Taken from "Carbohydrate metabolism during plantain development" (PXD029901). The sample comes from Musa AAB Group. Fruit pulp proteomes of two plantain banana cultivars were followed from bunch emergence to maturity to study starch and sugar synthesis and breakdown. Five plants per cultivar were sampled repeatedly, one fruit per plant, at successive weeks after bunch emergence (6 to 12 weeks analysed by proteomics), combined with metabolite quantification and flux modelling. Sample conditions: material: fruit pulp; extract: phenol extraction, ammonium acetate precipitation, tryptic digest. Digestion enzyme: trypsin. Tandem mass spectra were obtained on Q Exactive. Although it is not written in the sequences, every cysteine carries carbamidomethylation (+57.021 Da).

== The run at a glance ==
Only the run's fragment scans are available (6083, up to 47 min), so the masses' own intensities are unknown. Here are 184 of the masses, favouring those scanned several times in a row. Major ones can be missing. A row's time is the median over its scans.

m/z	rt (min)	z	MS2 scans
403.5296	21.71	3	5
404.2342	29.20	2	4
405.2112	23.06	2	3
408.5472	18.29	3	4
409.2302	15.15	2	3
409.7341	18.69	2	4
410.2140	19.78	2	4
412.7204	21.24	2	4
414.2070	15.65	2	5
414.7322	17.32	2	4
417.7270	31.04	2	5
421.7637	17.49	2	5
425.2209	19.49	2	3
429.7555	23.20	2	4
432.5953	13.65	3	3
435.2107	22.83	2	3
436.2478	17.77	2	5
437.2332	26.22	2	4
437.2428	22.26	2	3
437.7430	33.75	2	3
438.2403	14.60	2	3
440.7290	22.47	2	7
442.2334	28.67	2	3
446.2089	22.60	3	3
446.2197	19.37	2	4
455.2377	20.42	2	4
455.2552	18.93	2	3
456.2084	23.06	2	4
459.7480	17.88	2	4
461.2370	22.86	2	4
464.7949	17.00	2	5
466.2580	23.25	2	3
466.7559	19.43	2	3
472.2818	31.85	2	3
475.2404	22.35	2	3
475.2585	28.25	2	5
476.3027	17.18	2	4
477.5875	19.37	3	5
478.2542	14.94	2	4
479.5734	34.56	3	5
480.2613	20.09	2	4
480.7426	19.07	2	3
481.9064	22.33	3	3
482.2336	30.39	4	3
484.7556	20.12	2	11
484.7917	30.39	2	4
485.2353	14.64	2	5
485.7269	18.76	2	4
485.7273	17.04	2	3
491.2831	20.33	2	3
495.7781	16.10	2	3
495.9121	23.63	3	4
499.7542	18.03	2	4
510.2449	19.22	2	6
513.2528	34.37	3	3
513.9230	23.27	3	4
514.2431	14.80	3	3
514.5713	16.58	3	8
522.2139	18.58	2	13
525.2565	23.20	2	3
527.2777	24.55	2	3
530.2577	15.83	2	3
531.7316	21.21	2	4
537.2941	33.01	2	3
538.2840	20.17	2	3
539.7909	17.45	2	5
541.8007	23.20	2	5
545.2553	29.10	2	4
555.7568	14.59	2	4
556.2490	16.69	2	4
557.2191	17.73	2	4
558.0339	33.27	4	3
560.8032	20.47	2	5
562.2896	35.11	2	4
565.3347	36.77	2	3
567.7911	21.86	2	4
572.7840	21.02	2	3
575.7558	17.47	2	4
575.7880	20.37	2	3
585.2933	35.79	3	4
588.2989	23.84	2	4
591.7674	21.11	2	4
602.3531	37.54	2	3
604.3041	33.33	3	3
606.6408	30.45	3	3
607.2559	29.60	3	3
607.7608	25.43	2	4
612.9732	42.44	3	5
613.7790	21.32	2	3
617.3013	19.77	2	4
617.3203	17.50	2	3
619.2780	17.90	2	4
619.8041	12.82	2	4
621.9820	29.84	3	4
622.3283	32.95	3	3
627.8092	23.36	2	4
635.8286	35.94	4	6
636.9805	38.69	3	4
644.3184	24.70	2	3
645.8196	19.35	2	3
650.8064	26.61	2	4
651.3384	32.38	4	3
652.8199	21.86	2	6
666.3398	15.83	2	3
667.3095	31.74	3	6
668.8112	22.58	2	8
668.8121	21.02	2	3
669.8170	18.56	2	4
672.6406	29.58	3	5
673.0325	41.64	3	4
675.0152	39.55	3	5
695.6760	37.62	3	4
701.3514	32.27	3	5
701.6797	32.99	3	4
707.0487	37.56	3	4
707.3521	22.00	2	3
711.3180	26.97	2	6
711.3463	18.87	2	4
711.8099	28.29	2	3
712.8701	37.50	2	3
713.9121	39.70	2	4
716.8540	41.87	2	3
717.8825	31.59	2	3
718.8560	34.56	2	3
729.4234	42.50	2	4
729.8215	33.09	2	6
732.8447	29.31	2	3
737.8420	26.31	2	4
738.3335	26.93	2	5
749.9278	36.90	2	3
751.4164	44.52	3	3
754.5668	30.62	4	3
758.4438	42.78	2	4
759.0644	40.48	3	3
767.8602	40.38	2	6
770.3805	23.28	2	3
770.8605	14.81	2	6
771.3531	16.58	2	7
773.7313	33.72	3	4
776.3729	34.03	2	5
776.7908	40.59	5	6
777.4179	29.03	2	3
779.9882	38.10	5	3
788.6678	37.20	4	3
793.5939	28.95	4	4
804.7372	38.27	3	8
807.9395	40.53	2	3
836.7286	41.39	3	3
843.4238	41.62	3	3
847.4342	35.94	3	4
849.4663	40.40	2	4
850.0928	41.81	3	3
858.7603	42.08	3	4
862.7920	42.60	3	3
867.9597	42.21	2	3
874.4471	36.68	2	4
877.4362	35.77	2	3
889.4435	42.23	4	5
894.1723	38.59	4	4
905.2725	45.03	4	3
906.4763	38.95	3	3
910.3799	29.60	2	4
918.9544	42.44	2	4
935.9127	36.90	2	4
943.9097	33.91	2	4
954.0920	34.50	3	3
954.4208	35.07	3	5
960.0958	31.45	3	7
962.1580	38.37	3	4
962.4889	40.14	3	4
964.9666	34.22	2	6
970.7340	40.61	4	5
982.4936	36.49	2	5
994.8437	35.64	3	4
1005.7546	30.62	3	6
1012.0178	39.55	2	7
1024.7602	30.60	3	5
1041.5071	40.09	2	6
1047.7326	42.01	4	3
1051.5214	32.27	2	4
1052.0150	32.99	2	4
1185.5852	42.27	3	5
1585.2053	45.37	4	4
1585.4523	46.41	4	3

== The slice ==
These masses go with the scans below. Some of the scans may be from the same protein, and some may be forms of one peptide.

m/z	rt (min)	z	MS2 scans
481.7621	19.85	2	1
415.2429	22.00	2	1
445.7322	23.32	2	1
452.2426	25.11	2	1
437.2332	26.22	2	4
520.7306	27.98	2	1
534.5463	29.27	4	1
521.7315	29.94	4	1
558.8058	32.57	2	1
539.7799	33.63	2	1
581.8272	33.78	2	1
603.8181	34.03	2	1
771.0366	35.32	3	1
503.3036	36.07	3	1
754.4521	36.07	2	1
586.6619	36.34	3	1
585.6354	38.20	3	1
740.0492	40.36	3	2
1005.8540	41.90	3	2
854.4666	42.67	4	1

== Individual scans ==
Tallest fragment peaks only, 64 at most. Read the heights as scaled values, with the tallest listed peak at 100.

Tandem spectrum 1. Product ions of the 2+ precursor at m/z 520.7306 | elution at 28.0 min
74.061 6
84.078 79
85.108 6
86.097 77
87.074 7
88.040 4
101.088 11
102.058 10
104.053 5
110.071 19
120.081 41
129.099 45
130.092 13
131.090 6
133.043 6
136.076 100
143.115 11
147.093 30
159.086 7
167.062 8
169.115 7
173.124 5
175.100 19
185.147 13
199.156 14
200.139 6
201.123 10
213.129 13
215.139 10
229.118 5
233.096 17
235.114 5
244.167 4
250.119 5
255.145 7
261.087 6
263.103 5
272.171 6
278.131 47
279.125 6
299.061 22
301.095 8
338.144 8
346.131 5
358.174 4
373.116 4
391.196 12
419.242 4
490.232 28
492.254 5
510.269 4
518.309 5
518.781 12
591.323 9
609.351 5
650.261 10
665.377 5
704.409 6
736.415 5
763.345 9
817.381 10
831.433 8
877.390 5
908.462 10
Peak annotations: 490.232 y4 | 650.261 y5 +C | 763.345 y6 +L | 877.390 y7 +N | 391.196 b3 +YNL | 261.087 b2-NH3 | 250.119 a2 | 373.116 int. CPD | 86.097 imm L/I | 88.040 imm D | 104.053 imm M | 133.043 imm C(cam) | 136.076 imm Y
Suggested sequence: YNLCPDMK
Reliability: 98%
Alternatives: nothing close

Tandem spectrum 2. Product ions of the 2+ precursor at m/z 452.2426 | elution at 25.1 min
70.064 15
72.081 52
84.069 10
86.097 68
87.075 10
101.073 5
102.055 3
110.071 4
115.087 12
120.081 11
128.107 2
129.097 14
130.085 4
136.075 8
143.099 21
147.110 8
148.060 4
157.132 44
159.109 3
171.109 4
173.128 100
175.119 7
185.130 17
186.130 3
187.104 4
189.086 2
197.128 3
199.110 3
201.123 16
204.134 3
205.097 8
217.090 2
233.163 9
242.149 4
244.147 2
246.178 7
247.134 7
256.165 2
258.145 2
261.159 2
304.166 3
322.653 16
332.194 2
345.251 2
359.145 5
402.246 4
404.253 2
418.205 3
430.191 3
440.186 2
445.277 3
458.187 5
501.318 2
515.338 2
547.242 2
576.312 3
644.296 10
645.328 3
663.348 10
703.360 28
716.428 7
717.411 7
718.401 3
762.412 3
Peak annotations: 147.110 y1 +K | 246.178 y2 +V | 345.251 y3 +V | 703.360 y7 | 201.123 b2 +SL | 258.145 b3 +G | 130.085 y1-NH3 | 173.128 a2 | 242.149 int. LGA | 72.081 imm V | 86.097 imm L/I
Suggested sequence: SLGADDVVK
Reliability: 98%
Alternatives: nothing close

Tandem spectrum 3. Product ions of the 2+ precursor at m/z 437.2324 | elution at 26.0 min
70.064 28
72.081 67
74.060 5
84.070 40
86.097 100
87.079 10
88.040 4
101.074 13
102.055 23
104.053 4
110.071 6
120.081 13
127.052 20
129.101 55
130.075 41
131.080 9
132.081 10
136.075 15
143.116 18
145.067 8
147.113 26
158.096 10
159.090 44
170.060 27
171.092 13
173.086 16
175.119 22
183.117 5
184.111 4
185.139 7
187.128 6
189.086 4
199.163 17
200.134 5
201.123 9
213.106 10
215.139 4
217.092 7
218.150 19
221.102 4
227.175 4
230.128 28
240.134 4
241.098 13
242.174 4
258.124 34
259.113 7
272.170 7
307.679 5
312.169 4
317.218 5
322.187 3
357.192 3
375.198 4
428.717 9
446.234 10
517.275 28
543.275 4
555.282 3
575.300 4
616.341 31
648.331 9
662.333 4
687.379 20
Peak annotations: 175.119 y1 +R | 375.198 y3 +AE | 446.234 y4 +A | 517.275 y5 +A | 616.341 y6 +V | 687.379 y7 +A | 258.124 b2 +WA | 357.192 b3 +V | 230.128 a2 | 428.717 parent-NH3^2 | 72.081 imm V | 102.055 imm E | 159.090 imm W
Suggested sequence: WAVAAAER
Reliability: 99%
Alternatives: nothing close

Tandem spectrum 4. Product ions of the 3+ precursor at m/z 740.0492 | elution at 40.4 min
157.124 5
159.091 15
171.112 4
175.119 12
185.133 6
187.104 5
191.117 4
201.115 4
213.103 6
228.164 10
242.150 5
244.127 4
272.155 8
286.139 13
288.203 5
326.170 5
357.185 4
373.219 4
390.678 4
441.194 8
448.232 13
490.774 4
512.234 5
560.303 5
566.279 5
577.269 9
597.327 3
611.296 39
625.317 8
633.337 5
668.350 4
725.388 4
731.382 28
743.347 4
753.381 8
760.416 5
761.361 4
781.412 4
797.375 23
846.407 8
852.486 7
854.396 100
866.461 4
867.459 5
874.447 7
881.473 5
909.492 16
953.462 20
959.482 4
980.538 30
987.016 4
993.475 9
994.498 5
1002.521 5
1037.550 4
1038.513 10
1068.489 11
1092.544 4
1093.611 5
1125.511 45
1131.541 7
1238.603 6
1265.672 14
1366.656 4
Peak annotations: 175.119 y1 +R | 288.203 y2 +I | 448.232 y3 +C | 611.296 y4 +Y | 797.375 y5 +W | 854.396 y6 +G | 953.462 y7 +V | 1068.489 y8 +D | 1125.511 y9 +G | 1238.603 y10 +L | 1366.656 y12 +GA | 852.486 b8 | 980.538 b10 +GA | 490.774 b10^2 | 1265.672 b13 +LGD | 633.337 b13^2 | 390.678 y5-NH3^2 | 326.170 b6-NH3^2 | 171.112 int. LG | 242.150 int. ALG | 286.139 int. LGD | 441.194 int. PDLD | 512.234 int. PDLDA | 625.317 int. PDLDAL | 159.091 imm W
Suggested sequence: VKPDLDALGALGDVGWYCIR
Reliability: 99%
Alternatives: nothing close

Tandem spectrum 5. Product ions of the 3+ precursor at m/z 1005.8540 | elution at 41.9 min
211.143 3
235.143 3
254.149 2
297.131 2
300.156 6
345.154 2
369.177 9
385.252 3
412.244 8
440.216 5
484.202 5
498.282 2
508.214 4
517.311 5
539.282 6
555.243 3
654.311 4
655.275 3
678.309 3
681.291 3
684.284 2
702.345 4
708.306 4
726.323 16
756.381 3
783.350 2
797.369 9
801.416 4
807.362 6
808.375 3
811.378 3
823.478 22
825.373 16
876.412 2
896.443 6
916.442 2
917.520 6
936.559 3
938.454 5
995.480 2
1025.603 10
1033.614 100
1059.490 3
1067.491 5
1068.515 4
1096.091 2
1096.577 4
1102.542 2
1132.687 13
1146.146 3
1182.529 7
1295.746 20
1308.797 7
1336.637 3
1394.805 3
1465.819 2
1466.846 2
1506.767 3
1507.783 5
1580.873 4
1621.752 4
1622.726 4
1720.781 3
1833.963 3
Peak annotations: 823.478 y7 | 412.244 y7^2 | 936.559 y8 +L | 1033.614 y9 +P | 517.311 y9^2 | 1132.687 y10 +V | 1295.746 y11 +Y | 1394.805 y12 +V | 1580.873 y14 +DA | 917.520 y17^2 +PGV | 1096.091 y20^2 +LED | 655.275 b6 | 726.323 b7 +A | 825.373 b8 +V | 938.454 b9 +L | 1067.491 b10 +E | 1182.529 b11 +D | 1621.752 b16 | 1720.781 b17 +V | 345.154 b4-H2O | 508.214 b5-H2O | 708.306 b7-H2O | 807.362 b8-H2O | 211.143 int. PL | 254.149 int. PGV | 300.156 int. EAV | 369.177 int. DPGV | 440.216 int. PGVDA | 539.282 int. PGVDAV
Suggested sequence: AFGSYEAVLEDPGVDAVYVPLPTSLHLR
Reliability: 90%
Alternatives: nothing close

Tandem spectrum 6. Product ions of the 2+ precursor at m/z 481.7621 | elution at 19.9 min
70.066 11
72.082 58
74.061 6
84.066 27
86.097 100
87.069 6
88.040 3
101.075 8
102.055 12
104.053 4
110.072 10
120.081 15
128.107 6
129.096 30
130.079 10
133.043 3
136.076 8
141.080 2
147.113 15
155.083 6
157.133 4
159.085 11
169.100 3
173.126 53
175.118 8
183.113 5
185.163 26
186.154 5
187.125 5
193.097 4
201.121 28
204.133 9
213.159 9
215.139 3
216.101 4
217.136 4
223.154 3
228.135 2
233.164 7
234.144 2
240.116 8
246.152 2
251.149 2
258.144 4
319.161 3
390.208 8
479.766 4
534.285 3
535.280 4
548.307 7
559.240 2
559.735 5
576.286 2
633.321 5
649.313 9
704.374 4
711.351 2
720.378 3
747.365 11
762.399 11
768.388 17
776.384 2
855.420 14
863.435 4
Peak annotations: 147.113 y1 +K | 234.144 y2 +S | 534.285 y5 +ATQ | 649.313 y6 +D | 762.399 y7 +L | 863.435 y8 +T | 201.121 b2 +VT | 183.113 b2-H2O | 173.126 a2 | 215.139 int. TL | 72.082 imm V | 74.061 imm T | 86.097 imm L/I | 88.040 imm D
Suggested sequence: VTLDATQSK
Reliability: 99%
Alternatives: nothing close

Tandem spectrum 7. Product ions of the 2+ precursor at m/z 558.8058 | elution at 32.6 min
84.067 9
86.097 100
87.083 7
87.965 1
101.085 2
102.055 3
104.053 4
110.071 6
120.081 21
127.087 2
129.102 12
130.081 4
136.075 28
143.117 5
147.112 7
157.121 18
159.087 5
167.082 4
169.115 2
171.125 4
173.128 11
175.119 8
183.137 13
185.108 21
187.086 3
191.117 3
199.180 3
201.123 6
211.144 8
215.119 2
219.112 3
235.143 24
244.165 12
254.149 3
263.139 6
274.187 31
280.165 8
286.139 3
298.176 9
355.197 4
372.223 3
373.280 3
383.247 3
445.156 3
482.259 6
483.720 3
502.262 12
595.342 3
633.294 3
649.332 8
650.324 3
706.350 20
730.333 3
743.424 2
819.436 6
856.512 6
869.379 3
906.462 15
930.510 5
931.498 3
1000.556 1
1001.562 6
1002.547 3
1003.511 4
Peak annotations: 175.119 y1 +R | 274.187 y2 +V | 649.332 y5 +PYD | 706.350 y6 +G | 819.436 y7 +L | 906.462 y8 +S | 1003.511 y9 +P | 502.262 y9^2 | 211.144 b2 +LP | 298.176 b3 +S | 280.165 b3-H2O | 173.128 int. SL-CO | 201.123 int. SL | 355.197 int. PSLG | 86.097 imm L/I | 136.075 imm Y
Suggested sequence: LPSLGPYDVR
Reliability: 99%
Alternatives: nothing close

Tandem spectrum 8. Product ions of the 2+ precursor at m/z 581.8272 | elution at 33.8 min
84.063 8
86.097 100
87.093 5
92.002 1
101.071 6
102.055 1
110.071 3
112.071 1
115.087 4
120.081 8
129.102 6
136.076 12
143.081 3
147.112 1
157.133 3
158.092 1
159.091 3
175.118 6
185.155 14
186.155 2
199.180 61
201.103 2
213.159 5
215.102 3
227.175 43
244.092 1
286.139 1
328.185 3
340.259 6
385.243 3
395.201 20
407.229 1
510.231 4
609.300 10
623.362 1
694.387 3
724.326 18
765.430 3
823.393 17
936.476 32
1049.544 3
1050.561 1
Peak annotations: 175.118 y1 +R | 395.201 y3 +GY | 510.231 y4 +D | 609.300 y5 +V | 724.326 y6 +D | 823.393 y7 +V | 936.476 y8 +I | 227.175 b2 +II | 340.259 b3 +I | 158.092 y1-NH3 | 199.180 a2 | 213.159 int. IV | 215.102 int. VD | 328.185 int. IVD | 86.097 imm L/I | 136.076 imm Y
Suggested sequence: IIIVDVDGYR
Reliability: 99%
Alternatives: nothing close

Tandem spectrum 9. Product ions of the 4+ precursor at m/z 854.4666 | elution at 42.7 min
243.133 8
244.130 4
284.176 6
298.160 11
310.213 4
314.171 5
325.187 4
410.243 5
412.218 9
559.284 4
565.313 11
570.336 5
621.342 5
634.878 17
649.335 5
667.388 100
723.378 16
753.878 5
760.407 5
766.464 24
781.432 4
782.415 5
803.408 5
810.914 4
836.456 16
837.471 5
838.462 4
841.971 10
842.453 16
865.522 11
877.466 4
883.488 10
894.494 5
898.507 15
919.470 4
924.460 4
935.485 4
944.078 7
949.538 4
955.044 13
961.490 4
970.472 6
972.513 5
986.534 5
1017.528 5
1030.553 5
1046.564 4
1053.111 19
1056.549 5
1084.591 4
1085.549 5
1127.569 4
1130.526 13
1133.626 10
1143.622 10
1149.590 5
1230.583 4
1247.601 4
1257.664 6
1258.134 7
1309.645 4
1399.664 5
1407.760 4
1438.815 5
Peak annotations: 570.336 y5 | 667.388 y6 +P | 766.464 y7 +V | 865.522 y8 +V | 841.971 y15^2 | 898.507 y16^2 +L | 955.044 y17^2 +I | 1053.111 y19^2 +PV | 838.462 y22^3 +FTC | 412.218 b4 | 559.284 b5 +F | 1149.590 b10 | 1309.645 b11 +C | 1030.553 b9-H2O | 243.133 int. LE | 244.130 int. DK | 310.213 int. PVI | 325.187 int. PIN
Suggested sequence: SPINFVDKFTCPVILFQGLEDKVVPPVQAR via the M+1 peak
Reliability: 90%
Alternatives: nothing close

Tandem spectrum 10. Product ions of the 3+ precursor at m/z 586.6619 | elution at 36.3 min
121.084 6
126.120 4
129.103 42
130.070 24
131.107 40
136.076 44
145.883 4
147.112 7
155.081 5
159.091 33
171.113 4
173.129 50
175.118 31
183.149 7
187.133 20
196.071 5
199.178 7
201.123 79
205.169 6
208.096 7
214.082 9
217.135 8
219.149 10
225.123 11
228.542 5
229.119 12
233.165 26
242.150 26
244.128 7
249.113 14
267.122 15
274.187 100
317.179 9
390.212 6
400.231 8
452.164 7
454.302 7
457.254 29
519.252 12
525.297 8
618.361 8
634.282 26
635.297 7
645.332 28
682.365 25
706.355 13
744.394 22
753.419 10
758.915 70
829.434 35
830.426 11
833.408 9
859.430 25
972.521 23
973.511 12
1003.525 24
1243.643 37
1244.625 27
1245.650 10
Relative to scan 7, this peptide measures about 641.37 Da heavier. The peaks in common include scan 7's y1, y2, y6 and y9.
Peak annotations: 175.118 y1 +R | 274.187 y2 +V | 706.355 y6 | 1003.525 y9 +PSL | 758.915 y13^2 | 242.150 b2 +IQ | 225.123 b2-NH3 | 136.076 imm Y
Suggested sequence: IQPFRLPSLGPYDVR
Reliability: 75%
Alternatives: something unlisted, 25%

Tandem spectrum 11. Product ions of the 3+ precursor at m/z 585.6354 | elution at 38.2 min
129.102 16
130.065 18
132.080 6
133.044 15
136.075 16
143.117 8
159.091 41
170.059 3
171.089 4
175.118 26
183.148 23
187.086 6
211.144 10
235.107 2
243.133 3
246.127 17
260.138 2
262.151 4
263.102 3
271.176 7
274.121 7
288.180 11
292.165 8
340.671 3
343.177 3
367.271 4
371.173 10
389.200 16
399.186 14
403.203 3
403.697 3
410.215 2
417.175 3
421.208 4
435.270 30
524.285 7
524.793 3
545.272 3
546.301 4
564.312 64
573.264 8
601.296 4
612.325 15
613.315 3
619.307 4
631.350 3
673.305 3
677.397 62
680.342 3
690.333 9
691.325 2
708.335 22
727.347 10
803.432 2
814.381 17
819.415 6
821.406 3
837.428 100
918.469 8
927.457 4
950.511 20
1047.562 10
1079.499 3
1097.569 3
Peak annotations: 175.118 y1 +R | 435.270 y3 +FL | 564.312 y4 +E | 677.397 y5 +I | 837.428 y6 +C | 950.511 y7 +L | 1047.562 y8 +P | 524.285 y8^2 | 292.165 b2 +YK | 421.208 b3 +E | 708.335 b5 +TW | 918.469 b7 +PL | 271.176 y2-NH3 | 546.301 y4-H2O | 819.415 y6-H2O | 410.215 y6-H2O^2 | 680.342 a5 | 183.148 int. PL-CO | 211.144 int. PL | 243.133 int. IE | 246.127 int. LC-CO | 274.121 int. LC | 371.173 int. PLC | 417.175 int. ETW | 545.272 int. KETW | 133.044 imm C(cam) | 136.075 imm Y | 159.091 imm W
Suggested sequence: YKETWPLCIEFLR
Reliability: 99%
Alternatives: nothing close

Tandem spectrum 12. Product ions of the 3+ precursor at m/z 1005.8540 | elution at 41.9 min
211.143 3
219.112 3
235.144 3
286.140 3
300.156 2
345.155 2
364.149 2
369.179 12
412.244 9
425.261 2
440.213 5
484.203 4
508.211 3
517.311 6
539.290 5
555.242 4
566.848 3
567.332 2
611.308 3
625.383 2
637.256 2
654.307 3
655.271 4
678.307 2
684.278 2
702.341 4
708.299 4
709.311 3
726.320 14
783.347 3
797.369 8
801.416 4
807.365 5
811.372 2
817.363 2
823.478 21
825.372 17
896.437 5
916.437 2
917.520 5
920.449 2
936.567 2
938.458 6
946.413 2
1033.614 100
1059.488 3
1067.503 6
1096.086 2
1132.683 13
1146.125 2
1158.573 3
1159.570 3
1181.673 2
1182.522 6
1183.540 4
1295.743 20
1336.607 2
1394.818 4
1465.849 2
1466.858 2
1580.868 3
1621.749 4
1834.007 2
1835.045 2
The same precursor as scan 5 and at about the same time. Recurring here: scan 5's y9, y9^2, y10, y11, y12, y14, y17^2 and y20^2.
Peak annotations: 425.261 y3 +HLR | 625.383 y5 +SL | 823.478 y7 +PT | 412.244 y7^2 | 936.567 y8 +L | 1033.614 y9 +P | 517.311 y9^2 | 1132.683 y10 +V | 566.848 y10^2 | 1295.743 y11 +Y | 1394.818 y12 +V | 1465.849 y13 +A | 1580.868 y14 +D | 1834.007 y17 +PGV | 917.520 y17^2 | 1096.086 y20^2 +LED | 219.112 b2 +AF | 655.271 b6 | 726.320 b7 +A | 825.372 b8 +V | 938.458 b9 +L | 1067.503 b10 +E | 1182.522 b11 +D | 1336.607 b13 +PG | 1621.749 b16 +VDA | 345.155 b4-H2O | 508.211 b5-H2O | 637.256 b6-H2O | 708.299 b7-H2O | 807.365 b8-H2O | 920.449 b9-H2O | 211.143 int. PL | 286.140 int. VDA | 300.156 int. EAV | 364.149 int. YEA | 369.179 int. DPGV | 440.213 int. PGVDA | 1466.858 y13 isotope
Suggested sequence: AFGSYEAVLEDPGVDAVYVPLPTSLHLR
Reliability: 99%
Alternatives: nothing close

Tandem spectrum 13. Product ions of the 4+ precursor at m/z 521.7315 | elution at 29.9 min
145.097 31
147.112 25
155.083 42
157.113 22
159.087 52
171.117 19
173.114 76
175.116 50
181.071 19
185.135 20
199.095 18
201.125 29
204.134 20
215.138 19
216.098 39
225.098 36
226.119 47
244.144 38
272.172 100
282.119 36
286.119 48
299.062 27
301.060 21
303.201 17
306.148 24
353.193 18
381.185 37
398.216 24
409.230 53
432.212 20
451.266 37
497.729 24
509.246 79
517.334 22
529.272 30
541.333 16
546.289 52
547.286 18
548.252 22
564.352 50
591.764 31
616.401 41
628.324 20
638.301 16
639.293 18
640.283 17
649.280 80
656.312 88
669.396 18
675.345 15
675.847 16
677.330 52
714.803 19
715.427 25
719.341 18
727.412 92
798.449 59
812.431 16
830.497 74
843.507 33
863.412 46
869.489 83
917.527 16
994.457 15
Peak annotations: 175.116 y1 +R | 272.172 y2 +P | 409.230 y3 +H | 546.289 y4 +H | 677.330 y5 +M | 863.412 y6 +W | 432.212 y6^2 | 994.457 y7 +M | 497.729 y7^2 | 548.252 y8^2 +T | 591.764 y9^2 +S | 649.280 y10^2 +D | 714.803 y11^2 +M | 225.098 b2 +SH | 282.119 b3 +G | 381.185 b4 +V | 509.246 b5 +Q | 656.312 b6 +F | 640.283 y10-H2O^2 | 638.301 b6-H2O | 639.293 b6-NH3 | 353.193 a4 | 628.324 a6
Suggested sequence: SHGVQFMDSTMWMHHPR
Reliability: 99%
Alternatives: nothing close

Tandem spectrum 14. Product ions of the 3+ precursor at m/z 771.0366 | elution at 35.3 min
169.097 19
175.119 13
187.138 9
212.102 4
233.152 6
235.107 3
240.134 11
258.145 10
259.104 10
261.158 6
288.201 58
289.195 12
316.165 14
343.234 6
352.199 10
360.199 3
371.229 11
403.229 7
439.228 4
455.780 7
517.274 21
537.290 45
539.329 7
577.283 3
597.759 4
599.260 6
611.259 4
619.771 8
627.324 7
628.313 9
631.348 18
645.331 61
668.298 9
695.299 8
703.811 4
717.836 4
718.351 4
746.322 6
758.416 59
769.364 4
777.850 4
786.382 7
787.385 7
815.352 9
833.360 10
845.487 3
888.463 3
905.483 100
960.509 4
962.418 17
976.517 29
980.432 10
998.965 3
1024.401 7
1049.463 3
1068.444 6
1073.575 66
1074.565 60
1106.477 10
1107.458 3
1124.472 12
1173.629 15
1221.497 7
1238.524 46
Peak annotations: 175.119 y1 +R | 288.201 y2 +I | 403.229 y3 +D | 517.274 y4 +N | 645.331 y5 +Q | 758.416 y6 +L | 905.483 y7 +F | 976.517 y8 +A | 1073.575 y9 +P | 537.290 y9^2 | 352.199 b3 +TIH | 439.228 b4 +S | 599.260 b5 +C | 746.322 b6 +F | 833.360 b7 +S | 980.432 b8 +F | 1124.472 b10 +SG | 1238.524 b11 +N | 619.771 b11^2 | 668.298 b12^2 +P | 703.811 b13^2 +A | 627.324 y5-H2O | 628.313 y5-NH3 | 888.463 y7-NH3 | 815.352 b7-H2O | 962.418 b8-H2O | 1049.463 b9-H2O | 1106.477 b10-H2O | 1221.497 b11-NH3 | 611.259 b11-NH3^2 | 695.299 b13-NH3^2 | 169.097 int. PA | 212.102 int. NP | 235.107 int. FS | 259.104 int. SGN | 261.158 int. FL | 316.165 int. PAF
Suggested sequence: TIHSCFSFSGNPAFLQNDIR
Reliability: 99%
Alternatives: nothing close

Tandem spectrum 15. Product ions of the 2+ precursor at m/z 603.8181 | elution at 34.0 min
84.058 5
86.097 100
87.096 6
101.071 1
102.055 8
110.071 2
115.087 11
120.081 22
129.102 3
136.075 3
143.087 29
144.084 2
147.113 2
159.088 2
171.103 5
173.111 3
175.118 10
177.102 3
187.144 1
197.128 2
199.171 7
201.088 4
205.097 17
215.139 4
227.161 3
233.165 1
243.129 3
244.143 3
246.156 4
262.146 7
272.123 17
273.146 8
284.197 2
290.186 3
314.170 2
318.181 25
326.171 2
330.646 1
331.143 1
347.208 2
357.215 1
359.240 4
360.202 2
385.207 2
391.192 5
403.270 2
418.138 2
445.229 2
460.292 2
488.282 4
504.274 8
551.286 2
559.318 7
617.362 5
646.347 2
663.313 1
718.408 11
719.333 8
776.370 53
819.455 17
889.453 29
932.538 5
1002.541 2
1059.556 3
Peak annotations: 175.118 y1 +R | 246.156 y2 +A | 359.240 y3 +I | 559.318 y5 +AE | 776.370 y7 +GC | 889.453 y8 +L | 445.229 y8^2 | 1002.541 y9 +I | 1059.556 y10 +G | 205.097 b2 +FG | 318.181 b3 +I | 488.282 b5 +LG | 177.102 a2 | 290.186 a3 | 460.292 a5 | 201.088 int. AE | 284.197 int. GIL | 314.170 int. AEI | 331.143 int. LGC | 418.138 int. GCAE | 86.097 imm L/I | 102.055 imm E | 120.081 imm F
Suggested sequence: FGILGCAEIAR
Reliability: 99%
Alternatives: nothing close
Likely also present: AAELTTLLESR (2+, m/z 602.33): 272.123 b3 | 385.207 b4 | 391.192 y3 | 504.274 y4 | 617.362 y5 | 718.408 y6 | 819.455 y7 | 932.538 y8

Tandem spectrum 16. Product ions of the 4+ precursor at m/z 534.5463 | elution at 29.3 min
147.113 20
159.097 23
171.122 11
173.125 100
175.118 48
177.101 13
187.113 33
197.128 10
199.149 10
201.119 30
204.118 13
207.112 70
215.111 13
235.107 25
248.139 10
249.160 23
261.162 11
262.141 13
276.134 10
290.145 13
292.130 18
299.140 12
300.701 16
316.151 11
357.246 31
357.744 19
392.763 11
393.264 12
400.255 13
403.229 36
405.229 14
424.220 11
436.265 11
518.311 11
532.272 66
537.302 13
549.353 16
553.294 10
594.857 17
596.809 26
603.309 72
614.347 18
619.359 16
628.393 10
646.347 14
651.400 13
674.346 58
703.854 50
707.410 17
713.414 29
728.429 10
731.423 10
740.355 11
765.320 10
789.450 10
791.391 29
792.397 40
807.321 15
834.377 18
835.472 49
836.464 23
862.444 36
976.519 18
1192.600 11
Peak annotations: 175.118 y1 +R | 290.145 y2 +D | 403.229 y3 +L | 532.272 y4 +E | 603.309 y5 +A | 674.346 y6 +A | 834.377 y7 +C | 436.265 b4 | 549.353 b5 +L | 594.857 b11^2 | 651.400 b12^2 +L
Suggested sequence: GKHLLLEKPTALCAAELDR
Reliability: 99%
Alternatives: nothing close
Likely also present: FRKPVIAGDTLVMR (3+, m/z 534.98): 405.229 y3 | 518.311 y4 | 619.359 y5 | 628.393 b5 | 862.444 y8

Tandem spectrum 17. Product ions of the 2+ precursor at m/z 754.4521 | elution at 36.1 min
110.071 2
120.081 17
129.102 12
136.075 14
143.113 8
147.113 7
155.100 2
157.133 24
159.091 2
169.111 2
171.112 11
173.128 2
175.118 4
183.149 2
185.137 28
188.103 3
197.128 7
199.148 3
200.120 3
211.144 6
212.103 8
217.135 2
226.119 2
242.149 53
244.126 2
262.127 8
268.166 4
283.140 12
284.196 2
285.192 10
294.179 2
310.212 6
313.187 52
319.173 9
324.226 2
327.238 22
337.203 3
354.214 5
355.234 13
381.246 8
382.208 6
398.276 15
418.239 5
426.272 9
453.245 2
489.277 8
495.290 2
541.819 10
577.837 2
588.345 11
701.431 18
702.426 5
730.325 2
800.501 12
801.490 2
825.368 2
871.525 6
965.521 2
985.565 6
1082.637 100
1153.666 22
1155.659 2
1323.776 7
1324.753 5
Peak annotations: 175.118 y1 +R | 319.173 y3 +GS | 418.239 y4 +V | 489.277 y5 +A | 588.345 y6 +V | 701.431 y7 +I | 800.501 y8 +V | 871.525 y9 +A | 985.565 y10 +N | 1082.637 y11 +P | 541.819 y11^2 | 1153.666 y12 +A | 1323.776 y14 +GL | 242.149 b3 +AIG | 355.234 b4 +L | 426.272 b5 +A | 157.133 a2 | 327.238 a4 | 398.276 a5 | 171.112 int. IG | 212.103 int. PN | 283.140 int. APN | 284.196 int. IGL | 382.208 int. PNAV | 495.290 int. PNAVI
Suggested sequence: AIGLAPNAVIVAVGSR
Reliability: 99%
Alternatives: nothing close

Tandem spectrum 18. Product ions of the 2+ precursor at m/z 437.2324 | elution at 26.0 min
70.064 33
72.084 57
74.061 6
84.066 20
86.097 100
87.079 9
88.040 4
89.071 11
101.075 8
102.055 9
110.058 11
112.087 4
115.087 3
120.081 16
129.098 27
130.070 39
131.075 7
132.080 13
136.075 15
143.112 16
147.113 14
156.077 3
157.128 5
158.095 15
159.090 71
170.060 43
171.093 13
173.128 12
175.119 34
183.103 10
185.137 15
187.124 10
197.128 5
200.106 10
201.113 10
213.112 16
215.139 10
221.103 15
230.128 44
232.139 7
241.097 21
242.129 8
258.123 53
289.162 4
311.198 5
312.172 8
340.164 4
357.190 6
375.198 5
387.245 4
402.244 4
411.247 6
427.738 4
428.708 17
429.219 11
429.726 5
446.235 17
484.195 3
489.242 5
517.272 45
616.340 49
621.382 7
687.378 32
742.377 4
The same precursor as scan 3 and at about the same time. Recurring here: scan 3's b2, b3, y1, y3, y4, y5, y6 and y7.
Peak annotations: 175.119 y1 +R | 375.198 y3 +AE | 446.235 y4 +A | 517.272 y5 +A | 616.340 y6 +V | 687.378 y7 +A | 258.123 b2 +WA | 357.190 b3 +V | 158.095 y1-NH3 | 230.128 a2 | 102.055 imm E | 112.087 imm R-NH3 | 159.090 imm W
Suggested sequence: WAVAAAER
Reliability: 99%
Alternatives: nothing close

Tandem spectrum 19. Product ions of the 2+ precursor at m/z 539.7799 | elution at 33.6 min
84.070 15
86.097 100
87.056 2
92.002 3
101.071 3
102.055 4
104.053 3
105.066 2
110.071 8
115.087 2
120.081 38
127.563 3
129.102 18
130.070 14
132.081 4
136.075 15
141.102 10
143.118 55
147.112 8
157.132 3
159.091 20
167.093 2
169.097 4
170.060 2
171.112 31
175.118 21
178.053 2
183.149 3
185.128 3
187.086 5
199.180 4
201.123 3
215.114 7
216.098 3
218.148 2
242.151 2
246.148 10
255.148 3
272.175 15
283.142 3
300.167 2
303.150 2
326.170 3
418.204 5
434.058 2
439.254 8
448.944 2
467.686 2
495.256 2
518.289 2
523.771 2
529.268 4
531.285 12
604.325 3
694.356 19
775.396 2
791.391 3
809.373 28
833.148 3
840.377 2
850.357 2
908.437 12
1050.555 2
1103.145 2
Peak annotations: 175.118 y1 +R | 418.204 y3 +QD | 531.285 y4 +L | 694.356 y5 +Y | 809.373 y6 +D | 908.437 y7 +V | 171.112 b2 +GL | 143.118 a2 | 242.151 int. LQ | 86.097 imm L/I | 101.071 imm Q | 136.075 imm Y
Suggested sequence: GLVDYLQDR
Reliability: 99%
Alternatives: nothing close

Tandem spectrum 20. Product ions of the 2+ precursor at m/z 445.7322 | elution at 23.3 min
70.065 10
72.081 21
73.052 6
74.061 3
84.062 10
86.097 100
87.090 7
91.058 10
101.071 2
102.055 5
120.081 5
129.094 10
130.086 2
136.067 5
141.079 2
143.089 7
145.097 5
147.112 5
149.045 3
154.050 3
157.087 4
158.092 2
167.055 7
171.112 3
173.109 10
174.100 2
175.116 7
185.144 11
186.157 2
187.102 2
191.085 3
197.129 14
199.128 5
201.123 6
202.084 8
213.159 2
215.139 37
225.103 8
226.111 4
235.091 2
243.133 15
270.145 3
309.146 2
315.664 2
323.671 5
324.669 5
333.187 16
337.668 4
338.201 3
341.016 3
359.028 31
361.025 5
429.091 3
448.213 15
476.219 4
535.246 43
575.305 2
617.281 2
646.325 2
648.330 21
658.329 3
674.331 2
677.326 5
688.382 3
Peak annotations: 333.187 y3 +SAR | 448.213 y4 +D | 535.246 y5 +S | 648.330 y6 +L | 324.669 y6^2 | 243.133 b2 +EL | 158.092 y1-NH3 | 315.664 y6-H2O^2 | 102.055 a1 | 215.139 a2 | 201.123 int. LS | 86.097 imm L/I
Suggested sequence: ELLSDSAR
Reliability: 99%
Alternatives: nothing close

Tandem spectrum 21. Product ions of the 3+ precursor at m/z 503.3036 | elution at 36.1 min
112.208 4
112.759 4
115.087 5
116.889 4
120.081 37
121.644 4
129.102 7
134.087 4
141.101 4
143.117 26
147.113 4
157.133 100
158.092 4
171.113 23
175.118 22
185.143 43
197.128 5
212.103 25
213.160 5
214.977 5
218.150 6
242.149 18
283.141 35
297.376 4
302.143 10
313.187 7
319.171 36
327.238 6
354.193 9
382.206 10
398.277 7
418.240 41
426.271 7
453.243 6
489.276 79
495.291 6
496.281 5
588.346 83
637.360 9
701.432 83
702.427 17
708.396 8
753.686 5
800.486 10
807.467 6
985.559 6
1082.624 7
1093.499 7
The same neutral mass as scan 17, in a different charge state and at about the same time. The peaks in common include scan 17's y3, y4, y5, y6, y7, y8, y10 and y11.
Peak annotations: 175.118 y1 +R | 319.171 y3 +GS | 418.240 y4 +V | 489.276 y5 +A | 588.346 y6 +V | 701.432 y7 +I | 800.486 y8 +V | 985.559 y10 +NA | 1082.624 y11 +P | 242.149 b3 +AIG | 426.271 b5 +LA | 637.360 b7 +PN | 708.396 b8 +A | 807.467 b9 +V | 158.092 y1-NH3 | 302.143 y3-NH3 | 157.133 a2 | 398.277 a5 | 143.117 int. IG-CO | 171.113 int. IG | 212.103 int. PN | 213.160 int. VI | 283.141 int. APN | 382.206 int. PNAV | 495.291 int. PNAVI
Suggested sequence: AIGLAPNAVIVAVGSR
Reliability: 99%
Alternatives: nothing close

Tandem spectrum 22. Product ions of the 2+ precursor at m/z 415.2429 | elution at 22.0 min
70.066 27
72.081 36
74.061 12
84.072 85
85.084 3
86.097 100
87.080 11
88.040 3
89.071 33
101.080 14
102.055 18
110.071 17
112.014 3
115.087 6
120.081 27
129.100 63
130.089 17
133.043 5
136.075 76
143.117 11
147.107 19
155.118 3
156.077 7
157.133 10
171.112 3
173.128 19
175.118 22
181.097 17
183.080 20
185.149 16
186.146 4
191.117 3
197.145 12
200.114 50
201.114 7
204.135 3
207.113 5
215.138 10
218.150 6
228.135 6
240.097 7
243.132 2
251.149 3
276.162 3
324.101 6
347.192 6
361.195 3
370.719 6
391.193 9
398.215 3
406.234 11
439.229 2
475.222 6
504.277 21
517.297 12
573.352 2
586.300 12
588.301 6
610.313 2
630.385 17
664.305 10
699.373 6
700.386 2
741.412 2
Peak annotations: no ion series assigned
Suggested sequence: no reliable match

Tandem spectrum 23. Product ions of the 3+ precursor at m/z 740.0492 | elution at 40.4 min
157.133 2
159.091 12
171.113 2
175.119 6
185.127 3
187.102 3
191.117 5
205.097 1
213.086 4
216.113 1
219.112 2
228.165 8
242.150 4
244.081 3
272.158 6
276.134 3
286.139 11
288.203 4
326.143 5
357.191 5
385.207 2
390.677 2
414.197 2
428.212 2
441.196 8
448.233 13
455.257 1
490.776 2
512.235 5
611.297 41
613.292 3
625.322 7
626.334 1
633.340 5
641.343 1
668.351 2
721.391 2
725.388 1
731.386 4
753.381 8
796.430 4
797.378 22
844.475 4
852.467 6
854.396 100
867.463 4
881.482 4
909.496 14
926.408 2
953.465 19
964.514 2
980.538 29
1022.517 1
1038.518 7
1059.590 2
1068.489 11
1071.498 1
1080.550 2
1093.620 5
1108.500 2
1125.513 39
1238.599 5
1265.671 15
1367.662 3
Same precursor as scan 4 and at about the same time. The peaks in common include that scan's y3, y4, y5, y6, y7, y8, y9 and y10.
Peak annotations: 175.119 y1 +R | 288.203 y2 +I | 448.233 y3 +C | 611.297 y4 +Y | 797.378 y5 +W | 854.396 y6 +G | 953.465 y7 +V | 1068.489 y8 +D | 1125.513 y9 +G | 1238.599 y10 +L | 909.496 b9 | 455.257 b9^2 | 980.538 b10 +A | 490.776 b10^2 | 1093.620 b11 +L | 1265.671 b13 +GD | 633.340 b13^2 | 1022.517 b19^2 | 390.677 y5-NH3^2 | 1108.500 y9-NH3 | 721.391 b7-H2O | 157.133 int. AL-CO | 171.113 int. LG | 185.127 int. AL | 213.086 int. PD | 242.150 int. ALG | 286.139 int. LGD | 385.207 int. LGDV | 441.196 int. PDLD | 512.235 int. PDLDA | 625.322 int. PDLDAL | 159.091 imm W
Suggested sequence: VKPDLDALGALGDVGWYCIR
Reliability: 99%
Alternatives: nothing close

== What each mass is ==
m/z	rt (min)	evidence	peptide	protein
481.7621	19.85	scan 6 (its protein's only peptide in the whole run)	VTLDATQSK	(wild Malaysian banana) hypothetical protein (A0A804KA54) (rests on one peptide)
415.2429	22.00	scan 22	no label	-
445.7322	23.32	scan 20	ELLSDSAR	(wild Malaysian banana) hypothetical protein (A0A804IVT3)
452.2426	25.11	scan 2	SLGADDVVK	(wild Malaysian banana) hypothetical protein (A0A804IU32)
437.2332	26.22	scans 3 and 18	WAVAAAER	(wild Malaysian banana) hypothetical protein (A0A804IVT3)
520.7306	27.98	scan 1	YNLCPDMK	(wild Malaysian banana) hypothetical protein (A0A804IU32)
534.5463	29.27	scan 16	GKHLLLEKPTALCAAELDR	(wild Malaysian banana) hypothetical protein (A0A804IVT3)
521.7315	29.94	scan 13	SHGVQFMDSTMWMHHPR	(wild Malaysian banana) hypothetical protein (A0A804IVT3)
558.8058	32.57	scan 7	LPSLGPYDVR	(wild Malaysian banana) hypothetical protein (A0A804IU32)
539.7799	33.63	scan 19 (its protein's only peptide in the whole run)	GLVDYLQDR	(wild Malaysian banana) hypothetical protein (A0A804KGQ4) (rests on one peptide)
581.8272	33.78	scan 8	IIIVDVDGYR	(wild Malaysian banana) hypothetical protein (A0A804IU32)
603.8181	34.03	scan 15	FGILGCAEIAR	(wild Malaysian banana) hypothetical protein (A0A804IVT3)
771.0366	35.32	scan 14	TIHSCFSFSGNPAFLQNDIR	(wild Malaysian banana) hypothetical protein (A0A804IVT3)
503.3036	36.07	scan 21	AIGLAPNAVIVAVGSR	(wild Malaysian banana) hypothetical protein (A0A804IVT3)
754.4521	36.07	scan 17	AIGLAPNAVIVAVGSR	(wild Malaysian banana) hypothetical protein (A0A804IVT3)
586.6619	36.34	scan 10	IQPFRLPSLGPYDVR (uncertain)	(wild Malaysian banana) hypothetical protein (A0A804IU32), if the peptide is right
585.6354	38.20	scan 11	YKETWPLCIEFLR	(wild Malaysian banana) hypothetical protein (A0A804IU32)
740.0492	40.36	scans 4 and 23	VKPDLDALGALGDVGWYCIR	(wild Malaysian banana) hypothetical protein (A0A804IVT3)
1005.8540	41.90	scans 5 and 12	AFGSYEAVLEDPGVDAVYVPLPTSLHLR	(wild Malaysian banana) hypothetical protein (A0A804IVT3)
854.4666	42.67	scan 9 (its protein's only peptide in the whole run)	SPINFVDKFTCPVILFQGLEDKVVPPVQAR via the M+1 peak	(wild Malaysian banana) hypothetical protein (A0A804KA54) (rests on one peptide)

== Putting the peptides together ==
- Scans 1, 2, 7, 8 and 11: 5 peptides of (wild Malaysian banana) hypothetical protein (GSMUA_132320.1, A0A804IU32, Musa acuminata). These scans cover residues 36-45, 120-127, 209-218, 224-232 and 311-323 of its 364 residues. Scan 10 may belong here too.
- Scans 3, 4, 5, 12, 13, 14, 15, 16, 17, 18, 20, 21 and 23: 9 peptides of (wild Malaysian banana) hypothetical protein (GSMUA_136680.1, A0A804IVT3, Musa acuminata). These scans cover residues 13-23, 28-43, 64-118, 125-141, 147-154 and 160-199 of its 366 residues.
- Scans 6 and 9: 2 peptides of (wild Malaysian banana) hypothetical protein (GSMUA_84840.1, A0A804KA54, Musa acuminata). These scans cover residues 431-439 and 641-670 of its 734 residues.